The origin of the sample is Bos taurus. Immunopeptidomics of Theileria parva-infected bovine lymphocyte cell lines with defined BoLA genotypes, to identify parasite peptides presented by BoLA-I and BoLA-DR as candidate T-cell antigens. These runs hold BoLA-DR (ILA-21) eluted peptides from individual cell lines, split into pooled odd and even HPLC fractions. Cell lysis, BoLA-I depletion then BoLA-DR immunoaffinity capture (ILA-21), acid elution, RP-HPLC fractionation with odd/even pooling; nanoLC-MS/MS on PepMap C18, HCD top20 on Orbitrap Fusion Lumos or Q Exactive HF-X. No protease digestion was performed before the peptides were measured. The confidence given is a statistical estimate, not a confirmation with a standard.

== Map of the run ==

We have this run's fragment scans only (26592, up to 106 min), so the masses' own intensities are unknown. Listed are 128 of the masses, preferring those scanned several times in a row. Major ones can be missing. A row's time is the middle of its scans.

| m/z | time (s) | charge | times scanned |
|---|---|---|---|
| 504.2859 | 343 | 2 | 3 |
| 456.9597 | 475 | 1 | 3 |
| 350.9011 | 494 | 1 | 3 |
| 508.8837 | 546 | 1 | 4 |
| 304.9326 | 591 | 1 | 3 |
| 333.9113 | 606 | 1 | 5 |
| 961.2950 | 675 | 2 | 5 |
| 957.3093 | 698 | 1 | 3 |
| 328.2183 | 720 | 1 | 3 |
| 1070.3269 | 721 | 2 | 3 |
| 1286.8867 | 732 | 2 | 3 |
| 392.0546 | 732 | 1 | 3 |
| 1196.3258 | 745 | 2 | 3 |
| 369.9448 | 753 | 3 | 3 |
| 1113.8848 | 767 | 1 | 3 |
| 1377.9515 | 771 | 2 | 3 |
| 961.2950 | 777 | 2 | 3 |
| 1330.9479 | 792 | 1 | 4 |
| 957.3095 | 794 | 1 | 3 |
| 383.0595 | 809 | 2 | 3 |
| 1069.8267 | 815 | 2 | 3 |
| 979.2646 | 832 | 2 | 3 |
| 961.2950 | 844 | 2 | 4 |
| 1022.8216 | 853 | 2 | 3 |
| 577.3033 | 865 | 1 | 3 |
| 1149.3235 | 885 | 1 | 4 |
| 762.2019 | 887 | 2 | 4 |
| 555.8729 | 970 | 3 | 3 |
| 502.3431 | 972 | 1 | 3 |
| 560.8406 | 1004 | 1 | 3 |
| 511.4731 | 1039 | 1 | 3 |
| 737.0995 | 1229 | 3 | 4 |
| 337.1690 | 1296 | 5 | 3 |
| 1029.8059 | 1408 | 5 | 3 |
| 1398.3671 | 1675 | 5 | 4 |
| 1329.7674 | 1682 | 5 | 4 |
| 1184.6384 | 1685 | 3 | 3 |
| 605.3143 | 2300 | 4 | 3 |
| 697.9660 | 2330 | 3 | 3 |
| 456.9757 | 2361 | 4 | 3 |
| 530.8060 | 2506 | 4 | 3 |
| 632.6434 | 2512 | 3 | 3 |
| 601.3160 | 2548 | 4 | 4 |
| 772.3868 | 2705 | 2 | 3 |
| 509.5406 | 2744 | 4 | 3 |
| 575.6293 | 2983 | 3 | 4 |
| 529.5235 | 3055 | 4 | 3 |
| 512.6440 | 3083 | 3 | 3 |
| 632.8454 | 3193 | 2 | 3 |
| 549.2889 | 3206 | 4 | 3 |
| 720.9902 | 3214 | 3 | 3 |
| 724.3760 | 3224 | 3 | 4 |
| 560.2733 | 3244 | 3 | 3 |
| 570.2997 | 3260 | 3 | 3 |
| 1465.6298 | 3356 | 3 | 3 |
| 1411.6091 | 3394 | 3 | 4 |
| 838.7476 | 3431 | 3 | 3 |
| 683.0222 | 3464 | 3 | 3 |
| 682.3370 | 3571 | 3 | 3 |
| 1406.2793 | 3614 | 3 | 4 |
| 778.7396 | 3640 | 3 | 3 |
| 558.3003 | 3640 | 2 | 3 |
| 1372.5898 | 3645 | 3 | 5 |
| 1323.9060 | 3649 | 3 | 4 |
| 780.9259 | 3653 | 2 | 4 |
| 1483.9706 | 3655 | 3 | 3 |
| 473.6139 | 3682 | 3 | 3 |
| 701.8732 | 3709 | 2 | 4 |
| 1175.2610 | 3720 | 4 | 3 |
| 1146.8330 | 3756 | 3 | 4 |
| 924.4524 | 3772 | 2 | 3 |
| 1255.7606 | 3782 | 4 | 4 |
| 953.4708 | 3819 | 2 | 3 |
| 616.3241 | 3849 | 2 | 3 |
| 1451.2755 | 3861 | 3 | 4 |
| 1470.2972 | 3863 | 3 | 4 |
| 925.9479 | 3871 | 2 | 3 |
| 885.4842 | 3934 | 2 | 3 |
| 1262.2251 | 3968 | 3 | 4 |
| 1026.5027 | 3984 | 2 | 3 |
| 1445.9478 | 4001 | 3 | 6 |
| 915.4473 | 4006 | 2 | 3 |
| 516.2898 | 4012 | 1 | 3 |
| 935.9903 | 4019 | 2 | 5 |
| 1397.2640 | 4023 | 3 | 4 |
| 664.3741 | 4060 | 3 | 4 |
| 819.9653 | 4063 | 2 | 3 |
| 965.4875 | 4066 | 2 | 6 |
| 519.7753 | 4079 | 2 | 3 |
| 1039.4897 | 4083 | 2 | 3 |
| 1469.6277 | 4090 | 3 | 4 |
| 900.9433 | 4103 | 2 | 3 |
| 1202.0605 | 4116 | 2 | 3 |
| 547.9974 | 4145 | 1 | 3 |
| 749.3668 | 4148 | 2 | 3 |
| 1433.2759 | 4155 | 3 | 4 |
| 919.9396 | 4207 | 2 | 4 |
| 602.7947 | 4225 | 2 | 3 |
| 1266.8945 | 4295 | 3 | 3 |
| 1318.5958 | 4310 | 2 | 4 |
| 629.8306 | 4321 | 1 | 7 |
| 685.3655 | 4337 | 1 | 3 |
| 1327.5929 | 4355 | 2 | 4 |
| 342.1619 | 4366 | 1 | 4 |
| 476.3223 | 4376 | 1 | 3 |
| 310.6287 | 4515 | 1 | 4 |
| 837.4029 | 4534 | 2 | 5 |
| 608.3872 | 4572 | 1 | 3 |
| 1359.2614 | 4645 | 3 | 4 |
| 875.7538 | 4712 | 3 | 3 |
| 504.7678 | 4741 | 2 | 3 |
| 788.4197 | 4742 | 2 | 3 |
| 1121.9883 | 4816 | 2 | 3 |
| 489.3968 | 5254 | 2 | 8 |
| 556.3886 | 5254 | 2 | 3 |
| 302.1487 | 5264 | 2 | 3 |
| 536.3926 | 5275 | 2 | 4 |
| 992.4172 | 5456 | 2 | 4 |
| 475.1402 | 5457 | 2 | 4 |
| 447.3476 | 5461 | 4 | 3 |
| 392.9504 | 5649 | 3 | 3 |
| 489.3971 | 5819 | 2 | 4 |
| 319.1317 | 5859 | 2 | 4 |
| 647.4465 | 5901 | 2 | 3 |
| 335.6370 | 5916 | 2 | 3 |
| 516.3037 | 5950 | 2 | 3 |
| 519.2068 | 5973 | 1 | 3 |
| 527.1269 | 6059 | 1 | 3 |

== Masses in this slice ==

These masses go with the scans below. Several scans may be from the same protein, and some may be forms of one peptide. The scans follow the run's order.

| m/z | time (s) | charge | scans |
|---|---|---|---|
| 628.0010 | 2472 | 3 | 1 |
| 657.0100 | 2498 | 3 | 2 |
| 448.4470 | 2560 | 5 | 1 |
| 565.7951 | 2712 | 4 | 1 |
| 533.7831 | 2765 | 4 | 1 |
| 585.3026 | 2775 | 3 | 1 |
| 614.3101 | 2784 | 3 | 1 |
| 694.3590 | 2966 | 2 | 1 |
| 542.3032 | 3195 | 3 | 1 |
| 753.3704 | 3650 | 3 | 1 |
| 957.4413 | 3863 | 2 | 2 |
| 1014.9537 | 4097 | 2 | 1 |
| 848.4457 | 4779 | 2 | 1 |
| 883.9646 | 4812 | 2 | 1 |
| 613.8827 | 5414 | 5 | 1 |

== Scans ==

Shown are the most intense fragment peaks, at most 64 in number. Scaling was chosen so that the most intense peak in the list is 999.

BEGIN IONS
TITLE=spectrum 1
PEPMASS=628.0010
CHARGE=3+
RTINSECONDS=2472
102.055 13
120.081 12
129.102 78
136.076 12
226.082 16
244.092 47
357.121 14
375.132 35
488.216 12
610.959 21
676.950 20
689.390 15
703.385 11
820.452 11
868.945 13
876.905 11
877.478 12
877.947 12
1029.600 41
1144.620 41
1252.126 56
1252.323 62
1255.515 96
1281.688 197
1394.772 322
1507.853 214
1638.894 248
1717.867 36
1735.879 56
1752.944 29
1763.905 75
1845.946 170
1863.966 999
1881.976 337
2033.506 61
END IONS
Labelled peaks:
ion	m/z
y5	689.390
y8 +VLQ	1029.600
y9 +D	1144.620
y10 +H	1281.688
y11 +I	1394.772
y12 +I	1507.853
y13 +M	1638.894
y14 +N	1752.944
b2 +EN	244.092
b3 +M	375.132
b4 +I	488.216
b14	1735.879
y1-H2O	129.102
b2-H2O	226.082
b3-H2O	357.121
b14-H2O	1717.867
a1	102.055
precursor	1881.976
Top hit: ENMIIHDVLQREKEK (confident)

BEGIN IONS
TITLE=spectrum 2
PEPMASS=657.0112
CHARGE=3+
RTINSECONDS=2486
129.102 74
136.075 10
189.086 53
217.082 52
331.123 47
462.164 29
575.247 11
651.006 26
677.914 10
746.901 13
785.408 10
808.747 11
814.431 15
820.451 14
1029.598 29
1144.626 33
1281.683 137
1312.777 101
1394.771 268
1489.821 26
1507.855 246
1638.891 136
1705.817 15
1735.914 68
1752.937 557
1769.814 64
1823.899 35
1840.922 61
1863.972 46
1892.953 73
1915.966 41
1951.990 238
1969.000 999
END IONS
Against scan 1, this peptide measures about 87.03 Da heavier. The peaks in common include that scan's y8, y9, y10, y11, y12, y13 and y14. Shifted by that mass: that scan's b2 to 331.123 (b3 here), b3 to 462.164 (b4 here), b4 to 575.247 (b5 here).
Labelled peaks:
ion	m/z
y8	1029.598
y9 +D	1144.626
y10 +H	1281.683
y11 +I	1394.771
y12 +I	1507.855
y13 +M	1638.891
y14 +N	1752.937
b2 +SE	217.082
b3 +N	331.123
b4 +M	462.164
b5 +I	575.247
y1-H2O	129.102
y14-NH3	1735.914
y15-H2O	1863.972
a2	189.086
precursor-H2O^3	651.006
precursor	1969.000
Top hit: SENMIIHDVLQREKEK (fairly confident)

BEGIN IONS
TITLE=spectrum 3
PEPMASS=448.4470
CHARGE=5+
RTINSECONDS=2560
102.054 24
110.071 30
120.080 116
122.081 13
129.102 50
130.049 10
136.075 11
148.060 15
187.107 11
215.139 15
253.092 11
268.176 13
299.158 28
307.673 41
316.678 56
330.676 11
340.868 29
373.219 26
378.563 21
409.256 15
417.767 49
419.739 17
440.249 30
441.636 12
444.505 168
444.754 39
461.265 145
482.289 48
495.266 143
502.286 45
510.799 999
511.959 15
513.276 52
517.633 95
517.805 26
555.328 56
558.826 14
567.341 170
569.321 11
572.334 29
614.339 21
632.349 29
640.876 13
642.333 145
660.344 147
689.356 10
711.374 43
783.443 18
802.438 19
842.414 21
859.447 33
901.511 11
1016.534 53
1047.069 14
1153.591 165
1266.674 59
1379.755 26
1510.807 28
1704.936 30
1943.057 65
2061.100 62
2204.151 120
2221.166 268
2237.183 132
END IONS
Labelled peaks:
ion	m/z
y1 +E	148.060
y5	689.356
y6 +L	802.438
y7 +V	901.511
y8 +D	1016.534
y9 +H	1153.591
y10 +I	1266.674
y11 +I	1379.755
y12 +M	1510.807
b7	859.447
y1-H2O	130.049
b2-NH3	268.176
b6-NH3	711.374
b7-NH3	842.414
b11-H2O^2	660.344
imm. E	102.054
imm. H	110.071
Top hit: KRLSENMIIHDVLQREKE (confident)

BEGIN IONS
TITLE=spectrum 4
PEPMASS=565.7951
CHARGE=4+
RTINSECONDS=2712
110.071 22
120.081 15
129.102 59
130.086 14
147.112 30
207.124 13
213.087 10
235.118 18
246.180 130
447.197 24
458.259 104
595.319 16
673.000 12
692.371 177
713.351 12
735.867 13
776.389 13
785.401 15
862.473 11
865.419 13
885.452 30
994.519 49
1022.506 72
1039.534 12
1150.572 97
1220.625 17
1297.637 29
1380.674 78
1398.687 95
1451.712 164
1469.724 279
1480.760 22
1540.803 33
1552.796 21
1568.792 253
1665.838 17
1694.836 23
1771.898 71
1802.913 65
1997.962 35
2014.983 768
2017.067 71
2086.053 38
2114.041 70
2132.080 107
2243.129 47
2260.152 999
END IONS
Labelled peaks:
ion	m/z
y1 +K	147.112
y2 +V	246.180
y4 +PD	458.259
y5 +H	595.319
y6 +P	692.371
y8 +AV	862.473
y17	2017.067
y18 +D	2132.080
b8	885.452
b9 +H	1022.506
b10 +Q	1150.572
b11 +F	1297.637
b12 +T	1398.687
b13 +A	1469.724
b14 +V	1568.792
b15 +P	1665.838
b16 +H	1802.913
b18 +PD	2014.983
b19 +V	2114.041
y1-H2O	129.102
y1-NH3	130.086
b12-H2O	1380.674
b13-H2O	1451.712
b14-NH3^2	776.389
b18-NH3	1997.962
a9	994.519
a14	1540.803
a19	2086.053
precursor	2260.152
int PH-CO	207.124
int PD	213.087
int PH	235.118
int PHPD	447.197
imm. H	110.071
imm. F	120.081
Top hit: GADLRPQFHQFTAVPHPDVK (confident)

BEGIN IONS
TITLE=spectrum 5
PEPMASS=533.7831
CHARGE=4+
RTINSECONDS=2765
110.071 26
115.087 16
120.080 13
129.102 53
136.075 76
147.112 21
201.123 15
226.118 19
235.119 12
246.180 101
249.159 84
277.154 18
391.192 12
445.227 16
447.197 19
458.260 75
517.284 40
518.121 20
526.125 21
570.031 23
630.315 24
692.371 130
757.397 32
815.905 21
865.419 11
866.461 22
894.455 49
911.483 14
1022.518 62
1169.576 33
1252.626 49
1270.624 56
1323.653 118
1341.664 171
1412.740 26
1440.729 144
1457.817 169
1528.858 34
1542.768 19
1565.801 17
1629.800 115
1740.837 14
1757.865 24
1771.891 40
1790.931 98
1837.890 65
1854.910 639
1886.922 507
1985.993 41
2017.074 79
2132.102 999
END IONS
Compared with scan 4, the neutral mass is about 128.05 Da lighter. Shared peaks include scan 4's y1, y2, y4, y6 and y17. Shifted by that mass: that scan's b8 to 757.397 (b6 here), b9 to 894.455 (b7 here), b10 to 1022.518 (b8 here), b11 to 1169.576 (b9 here), b12 to 1270.624 (b10 here).
Labelled peaks:
ion	m/z
y1 +K	147.112
y2 +V	246.180
y4 +PD	458.260
y6 +PH	692.371
y17	2017.074
b6	757.397
b7 +H	894.455
b8 +Q	1022.518
b9 +F	1169.576
b10 +T	1270.624
b11 +A	1341.664
b12 +V	1440.729
b15 +PHP	1771.891
b16 +D	1886.922
b17 +V	1985.993
y1-H2O	129.102
b10-H2O	1252.626
b11-H2O	1323.653
a2	201.123
a7	866.461
a12	1412.740
precursor	2132.102
int PHPD	447.197
imm. H	110.071
imm. F	120.080
Top hit: DLRPQFHQFTAVPHPDVK (confident)
Probably mixed in: YLPQSYLIHEHM[Oxidation]VITDR [z=4] - b2 277.154, y3 391.192, y12 1542.768, y13 1629.800, y14 1757.865, y15 1854.910

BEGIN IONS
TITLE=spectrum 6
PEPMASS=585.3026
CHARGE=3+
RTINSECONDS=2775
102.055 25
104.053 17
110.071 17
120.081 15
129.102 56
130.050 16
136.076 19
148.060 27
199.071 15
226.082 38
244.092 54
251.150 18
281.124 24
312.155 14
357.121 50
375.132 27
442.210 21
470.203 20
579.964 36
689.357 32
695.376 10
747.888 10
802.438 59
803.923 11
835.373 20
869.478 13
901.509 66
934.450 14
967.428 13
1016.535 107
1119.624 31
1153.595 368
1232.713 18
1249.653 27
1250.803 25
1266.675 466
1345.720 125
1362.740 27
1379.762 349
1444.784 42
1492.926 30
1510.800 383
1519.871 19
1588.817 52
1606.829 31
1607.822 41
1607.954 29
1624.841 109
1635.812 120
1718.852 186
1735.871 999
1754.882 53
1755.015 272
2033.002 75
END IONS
Against scan 1, the neutral mass is about 128.10 Da lighter. Recurring here: scan 1's b2 and b3. Shifted by that mass: scan 1's y8 to 901.509 (y7 here), y9 to 1016.535 (y8 here), y10 to 1153.595 (y9 here), y11 to 1266.675 (y10 here), y12 to 1379.762 (y11 here).
Labelled peaks:
ion	m/z
y1 +E	148.060
y5	689.357
y6 +L	802.438
y7 +V	901.509
y8 +D	1016.535
y9 +H	1153.595
y10 +I	1266.675
y11 +I	1379.762
y12 +M	1510.800
y13 +N	1624.841
b2 +EN	244.092
b3 +M	375.132
b13	1606.829
b13^2	803.923
y1-H2O	130.050
y10-NH3	1249.653
y11-NH3	1362.740
y13-NH3	1607.822
b2-H2O	226.082
b3-H2O	357.121
b4-H2O	470.203
b7-H2O	835.373
b8-H2O	934.450
b13-H2O	1588.817
a1	102.055
int IH	251.150
imm. M	104.053
imm. H	110.071
Top hit: ENMIIHDVLQREKE (confident)

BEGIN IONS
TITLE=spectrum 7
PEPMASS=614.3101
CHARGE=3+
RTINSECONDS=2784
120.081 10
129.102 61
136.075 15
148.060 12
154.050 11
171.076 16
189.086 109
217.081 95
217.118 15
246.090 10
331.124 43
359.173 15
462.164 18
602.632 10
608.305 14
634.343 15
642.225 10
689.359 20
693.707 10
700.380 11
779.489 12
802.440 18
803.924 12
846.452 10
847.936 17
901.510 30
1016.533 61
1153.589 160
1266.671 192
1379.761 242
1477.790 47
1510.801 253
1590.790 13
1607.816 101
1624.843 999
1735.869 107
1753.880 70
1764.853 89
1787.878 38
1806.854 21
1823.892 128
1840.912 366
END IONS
Relative to scan 6, this peptide measures about 87.02 Da heavier. Recurring here: that scan's y6, y7, y8, y9, y10, y11, y12 and y13. Shifted by that mass: scan 6's b2 to 331.124 (b3 here), b3 to 462.164 (b4 here).
Labelled peaks:
ion	m/z
y1 +E	148.060
y5	689.359
y6 +L	802.440
y7 +V	901.510
y8 +D	1016.533
y9 +H	1153.589
y10 +I	1266.671
y11 +I	1379.761
y12 +M	1510.801
y13 +N	1624.843
y14 +E	1753.880
b2 +SE	217.081
b3 +N	331.124
b4 +M	462.164
y13-NH3	1607.816
y13-H2O^2	803.924
y14-H2O	1735.869
a2	189.086
precursor-H2O^3	608.305
precursor	1840.912
int NM	246.090
int NMI	359.173
Top hit: SENMIIHDVLQREKE (confident)

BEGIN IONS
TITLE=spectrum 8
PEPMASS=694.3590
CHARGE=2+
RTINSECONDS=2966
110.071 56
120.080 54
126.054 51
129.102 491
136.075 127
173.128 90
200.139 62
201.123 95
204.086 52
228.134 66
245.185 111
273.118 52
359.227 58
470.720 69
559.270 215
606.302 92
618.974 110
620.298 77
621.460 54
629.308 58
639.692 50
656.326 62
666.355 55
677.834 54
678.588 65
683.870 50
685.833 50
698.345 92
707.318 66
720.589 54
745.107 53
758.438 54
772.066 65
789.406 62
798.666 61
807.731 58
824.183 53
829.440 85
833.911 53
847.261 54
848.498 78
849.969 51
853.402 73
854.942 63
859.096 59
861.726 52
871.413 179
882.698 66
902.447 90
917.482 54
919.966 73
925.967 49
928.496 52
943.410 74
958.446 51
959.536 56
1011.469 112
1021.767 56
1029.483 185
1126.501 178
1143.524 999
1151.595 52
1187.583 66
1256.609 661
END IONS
Labelled peaks:
ion	m/z
y2 +LL	245.185
y3 +N	359.227
y8	829.440
y11 +KDD	1187.583
b2 +SL	201.123
b5 +KDD	559.270
b6 +P	656.326
b8 +SQ	871.413
b9 +S	958.446
b10 +A	1029.483
b11 +N	1143.524
b12 +L	1256.609
b8-H2O	853.402
b9-H2O^2	470.720
b10-H2O	1011.469
b11-NH3	1126.501
b12-NH3^2	620.298
a2	173.128
int NL-CO	200.139
int NL	228.134
int SAN	273.118
Top hit: SLKDDPSQSANLL (confident)

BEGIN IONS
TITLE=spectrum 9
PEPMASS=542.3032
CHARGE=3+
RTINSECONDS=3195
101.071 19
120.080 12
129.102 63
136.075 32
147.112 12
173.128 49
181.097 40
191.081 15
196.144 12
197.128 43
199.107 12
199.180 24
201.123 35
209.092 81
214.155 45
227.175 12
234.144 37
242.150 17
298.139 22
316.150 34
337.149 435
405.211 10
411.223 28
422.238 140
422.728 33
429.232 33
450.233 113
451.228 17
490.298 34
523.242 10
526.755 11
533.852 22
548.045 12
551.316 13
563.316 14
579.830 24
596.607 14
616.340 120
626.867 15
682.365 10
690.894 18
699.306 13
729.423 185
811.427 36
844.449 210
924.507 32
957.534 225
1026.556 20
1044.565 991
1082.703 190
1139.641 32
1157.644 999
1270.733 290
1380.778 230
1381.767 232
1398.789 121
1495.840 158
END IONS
Labelled peaks:
ion	m/z
y11	1044.565
y12 +L	1157.644
y13 +L	1270.733
y15 +AG	1398.789
y16 +P	1495.840
b3 +EPA	298.139
y3-H2O	242.150
y11-H2O	1026.556
y12-H2O	1139.641
y15-H2O	1380.778
y15-NH3	1381.767
b2-H2O	209.092
b4-H2O	337.149
b5-H2O	450.233
b6-H2O	563.316
a2	199.107
int LL-CO	199.180
int LL	227.175
imm. Q	101.071
Top hit: EPAGLLLQLTNGSAAGL (fairly confident)

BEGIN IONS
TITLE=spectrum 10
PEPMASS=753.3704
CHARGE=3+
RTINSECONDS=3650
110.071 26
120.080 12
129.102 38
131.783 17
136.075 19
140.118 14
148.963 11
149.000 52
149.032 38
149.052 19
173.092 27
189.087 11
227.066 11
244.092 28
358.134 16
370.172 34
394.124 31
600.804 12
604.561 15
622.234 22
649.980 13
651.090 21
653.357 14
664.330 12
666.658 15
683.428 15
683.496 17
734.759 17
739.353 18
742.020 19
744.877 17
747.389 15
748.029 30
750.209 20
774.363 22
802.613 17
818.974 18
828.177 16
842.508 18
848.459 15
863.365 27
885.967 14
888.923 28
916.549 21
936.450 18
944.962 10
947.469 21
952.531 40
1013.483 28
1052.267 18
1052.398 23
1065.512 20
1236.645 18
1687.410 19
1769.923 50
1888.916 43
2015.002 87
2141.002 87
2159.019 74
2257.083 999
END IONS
Labelled peaks:
ion	m/z
y3 +HDV	370.172
y15	1769.923
y17 +NM	2015.002
b2 +DQ	244.092
b3 +N	358.134
b16	1888.916
b16^2	944.962
b17^2 +H	1013.483
b18 +D	2141.002
b2-NH3	227.066
b16-NH3^2	936.450
imm. H	110.071
Top hit: DQNMDLSKRLSENMIIHDV (fairly confident)

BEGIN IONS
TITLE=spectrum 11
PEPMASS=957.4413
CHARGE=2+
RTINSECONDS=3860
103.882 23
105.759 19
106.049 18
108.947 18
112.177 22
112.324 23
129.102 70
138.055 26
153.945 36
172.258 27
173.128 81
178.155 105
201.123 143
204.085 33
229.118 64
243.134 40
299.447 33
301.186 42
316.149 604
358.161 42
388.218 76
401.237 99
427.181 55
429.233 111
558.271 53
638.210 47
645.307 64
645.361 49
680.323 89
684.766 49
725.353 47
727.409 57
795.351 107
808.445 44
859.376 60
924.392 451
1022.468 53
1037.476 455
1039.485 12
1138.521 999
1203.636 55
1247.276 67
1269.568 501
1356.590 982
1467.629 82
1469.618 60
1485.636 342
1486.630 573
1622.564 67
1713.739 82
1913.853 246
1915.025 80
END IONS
Labelled peaks:
ion	m/z
y3 +GPK	301.186
y4 +S	388.218
y6 +EY	680.323
y7 +D	795.351
y8 +E	924.392
y9 +I	1037.476
y10 +T	1138.521
y11 +M	1269.568
y12 +S	1356.590
y13 +E	1485.636
y15 +DI	1713.739
b2 +SL	201.123
b3 +D	316.149
b4 +I	429.233
b5 +E	558.271
b6 +S	645.307
y1-H2O	129.102
y13-H2O	1467.629
b8-H2O	859.376
a2	173.128
a4	401.237
precursor	1913.853
int LD	229.118
int IE	243.134
int DIE	358.161
y13 iso1	1486.630
Top hit: SLDIESMTIEDEYSGPK (confident)

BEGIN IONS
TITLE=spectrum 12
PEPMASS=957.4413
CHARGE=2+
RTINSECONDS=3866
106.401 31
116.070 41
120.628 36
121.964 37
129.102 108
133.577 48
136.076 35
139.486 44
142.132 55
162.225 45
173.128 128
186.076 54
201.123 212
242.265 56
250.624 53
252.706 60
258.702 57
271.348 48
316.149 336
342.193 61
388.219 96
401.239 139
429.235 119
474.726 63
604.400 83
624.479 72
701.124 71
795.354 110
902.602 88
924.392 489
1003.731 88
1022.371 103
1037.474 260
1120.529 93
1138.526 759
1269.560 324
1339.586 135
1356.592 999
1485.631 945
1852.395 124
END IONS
The same precursor as scan 11 and at about the same time. Shared peaks include that scan's y4, y7, y8, y9, y10, y11, y12 and y13.
Labelled peaks:
ion	m/z
y4	388.219
y7 +DEY	795.354
y8 +E	924.392
y9 +I	1037.474
y10 +T	1138.526
y11 +M	1269.560
y12 +S	1356.592
y13 +E	1485.631
b2 +SL	201.123
b3 +D	316.149
b4 +I	429.235
y1-H2O	129.102
y12-NH3	1339.586
a2	173.128
a4	401.239
imm. Y	136.076
Top hit: SLDIESMTIEDEYSGPK (confident)

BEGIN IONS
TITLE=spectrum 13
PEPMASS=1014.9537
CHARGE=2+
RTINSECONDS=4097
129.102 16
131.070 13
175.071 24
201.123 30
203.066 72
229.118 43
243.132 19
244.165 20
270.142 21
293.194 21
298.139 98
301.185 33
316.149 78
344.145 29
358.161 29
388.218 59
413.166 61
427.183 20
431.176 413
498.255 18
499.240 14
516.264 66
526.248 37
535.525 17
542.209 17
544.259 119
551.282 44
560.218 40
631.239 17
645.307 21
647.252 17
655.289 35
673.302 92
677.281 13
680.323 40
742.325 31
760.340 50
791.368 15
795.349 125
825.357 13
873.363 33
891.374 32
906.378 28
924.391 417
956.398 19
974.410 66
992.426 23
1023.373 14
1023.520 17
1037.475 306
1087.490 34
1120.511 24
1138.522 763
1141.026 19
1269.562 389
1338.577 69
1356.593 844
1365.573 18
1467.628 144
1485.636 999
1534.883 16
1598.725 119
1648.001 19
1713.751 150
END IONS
Compared with scan 11, this peptide measures about 115.02 Da heavier. The peaks in common include scan 11's y7, y8, y9, y10, y11, y12, y13 and y15. Shifted by that mass: scan 11's b2 to 316.149 (b3 here), b3 to 431.176 (b4 here), b4 to 544.259 (b5 here), b5 to 673.302 (b6 here), b6 to 760.340 (b7 here).
Labelled peaks:
ion	m/z
y2 +PK	244.165
y3 +G	301.185
y4 +S	388.218
y5 +Y	551.282
y6 +E	680.323
y7 +D	795.349
y8 +E	924.391
y9 +I	1037.475
y10 +T	1138.522
y11 +M	1269.562
y12 +S	1356.593
y13 +E	1485.636
y14 +I	1598.725
y15 +D	1713.751
b2 +DS	203.066
b3 +L	316.149
b4 +D	431.176
b5 +I	544.259
b6 +E	673.302
b7 +S	760.340
b8 +M	891.374
b9 +T	992.426
y1-H2O	129.102
y8-H2O	906.378
y10-H2O	1120.511
y12-H2O	1338.577
y13-H2O	1467.628
b3-H2O	298.139
b4-H2O	413.166
b5-H2O	526.248
b6-H2O	655.289
b7-H2O	742.325
b8-H2O	873.363
b9-H2O	974.410
b10-H2O	1087.490
a2	175.071
a5	516.264
a6	645.307
int SL	201.123
int LD	229.118
int IE	243.132
int DIE	358.161
Top hit: DSLDIESMTIEDEYSGPK (confident)

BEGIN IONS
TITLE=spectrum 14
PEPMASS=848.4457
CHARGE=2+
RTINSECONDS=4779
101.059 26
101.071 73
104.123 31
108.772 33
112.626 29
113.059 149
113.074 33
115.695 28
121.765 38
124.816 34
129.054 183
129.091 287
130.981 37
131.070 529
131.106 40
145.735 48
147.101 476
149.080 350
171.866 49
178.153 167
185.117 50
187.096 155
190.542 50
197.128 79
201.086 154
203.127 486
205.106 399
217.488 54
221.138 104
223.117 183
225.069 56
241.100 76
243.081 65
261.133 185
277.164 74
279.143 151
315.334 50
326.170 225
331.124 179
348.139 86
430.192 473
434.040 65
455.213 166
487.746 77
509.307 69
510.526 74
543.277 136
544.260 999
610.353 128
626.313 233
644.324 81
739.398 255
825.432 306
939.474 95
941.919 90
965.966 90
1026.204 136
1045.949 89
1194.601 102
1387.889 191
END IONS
Labelled peaks:
ion	m/z
y3 +EEA	348.139
y5 +PV	544.260
y8 +PAL	825.432
y9 +N	939.474
b3 +DSQ	331.124
b4 +V	430.192
b5 +I	543.277
b6 +T	644.324
y2-H2O	201.086
b6-H2O	626.313
b7-H2O	739.398
int PVE	326.170
int PVEE	455.213
imm. Q	101.071
Top hit: DSQVITINPALPVEEA (confident)

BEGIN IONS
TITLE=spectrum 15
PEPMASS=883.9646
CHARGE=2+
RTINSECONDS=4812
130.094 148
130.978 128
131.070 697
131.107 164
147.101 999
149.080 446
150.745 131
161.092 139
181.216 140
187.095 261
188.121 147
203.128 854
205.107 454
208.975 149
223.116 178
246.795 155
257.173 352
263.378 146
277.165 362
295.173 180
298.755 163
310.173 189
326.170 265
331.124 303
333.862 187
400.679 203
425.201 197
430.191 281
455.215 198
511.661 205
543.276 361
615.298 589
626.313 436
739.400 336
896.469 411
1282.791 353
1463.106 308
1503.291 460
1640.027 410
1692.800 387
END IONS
Relative to scan 14, the neutral mass is about 71.04 Da heavier. Shared peaks include scan 14's b3, b4 and b5. Shifted by that mass: scan 14's y5 to 615.298 (y6 here), y8 to 896.469 (y9 here).
Labelled peaks:
ion	m/z
y2 +AA	161.092
y6	615.298
y9 +PAL	896.469
b3 +DSQ	331.124
b4 +V	430.191
b5 +I	543.276
b6-H2O	626.313
b7-H2O	739.400
int PVE	326.170
int PVEE	455.215
Top hit: DSQVITINPALPVEEAA (fairly confident)

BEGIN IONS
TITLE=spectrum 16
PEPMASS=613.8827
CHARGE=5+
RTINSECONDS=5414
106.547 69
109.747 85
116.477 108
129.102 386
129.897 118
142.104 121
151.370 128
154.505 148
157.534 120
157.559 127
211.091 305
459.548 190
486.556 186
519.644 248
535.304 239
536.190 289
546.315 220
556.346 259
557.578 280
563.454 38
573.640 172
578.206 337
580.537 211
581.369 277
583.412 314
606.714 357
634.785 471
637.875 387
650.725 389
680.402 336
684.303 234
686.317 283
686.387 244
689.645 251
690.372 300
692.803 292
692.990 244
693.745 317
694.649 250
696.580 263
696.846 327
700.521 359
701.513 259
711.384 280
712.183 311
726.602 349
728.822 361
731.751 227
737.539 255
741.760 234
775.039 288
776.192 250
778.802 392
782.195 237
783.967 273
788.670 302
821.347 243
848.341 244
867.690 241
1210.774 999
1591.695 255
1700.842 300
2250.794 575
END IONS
Labelled peaks: no ion series assigned
Top hit: unidentified

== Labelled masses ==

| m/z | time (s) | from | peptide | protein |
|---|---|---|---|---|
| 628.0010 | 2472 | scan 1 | ENMIIHDVLQREKEK | CALCOCO2 |
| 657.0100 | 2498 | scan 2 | SENMIIHDVLQREKEK | CALCOCO2 |
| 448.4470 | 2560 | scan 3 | KRLSENMIIHDVLQREKE | CALCOCO2 |
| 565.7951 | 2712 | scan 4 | GADLRPQFHQFTAVPHPDVK | PPP5C |
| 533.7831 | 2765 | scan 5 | DLRPQFHQFTAVPHPDVK | PPP5C |
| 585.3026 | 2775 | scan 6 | ENMIIHDVLQREKE | CALCOCO2 |
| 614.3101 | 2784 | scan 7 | SENMIIHDVLQREKE | CALCOCO2 |
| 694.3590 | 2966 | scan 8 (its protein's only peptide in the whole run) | SLKDDPSQSANLL | spa of Staphylococcus aureus, a contaminant (rests on one peptide) |
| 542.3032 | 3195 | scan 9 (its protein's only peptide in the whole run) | EPAGLLLQLTNGSAAGL | CRB2 (rests on one peptide) |
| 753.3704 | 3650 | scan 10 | DQNMDLSKRLSENMIIHDV | CALCOCO2 |
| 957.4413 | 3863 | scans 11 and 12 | SLDIESMTIEDEYSGPK | PPP5C |
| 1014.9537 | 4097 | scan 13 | DSLDIESMTIEDEYSGPK | PPP5C |
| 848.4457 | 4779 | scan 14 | DSQVITINPALPVEEA | PGLS |
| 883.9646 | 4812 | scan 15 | DSQVITINPALPVEEAA | PGLS |
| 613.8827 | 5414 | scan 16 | not assigned | - |

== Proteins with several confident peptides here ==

- Scans 1, 2, 3, 6, 7 and 10: 6 peptides of Calcium-binding and coiled-coil domain-containing protein 2 (CALCOCO2, O18737). These scans cover residues 305-330 of its 450 residues.
- Scans 4, 5, 11, 12 and 13: 4 peptides of Serine/threonine-protein phosphatase (PPP5C, F1N719). These scans cover residues 163-180 and 466-485 of its 499 residues.
- Scans 14 and 15: 2 peptides of 6-phosphogluconolactonase (PGLS, Q2TBQ8). These scans cover residues 107-123 of its 258 residues.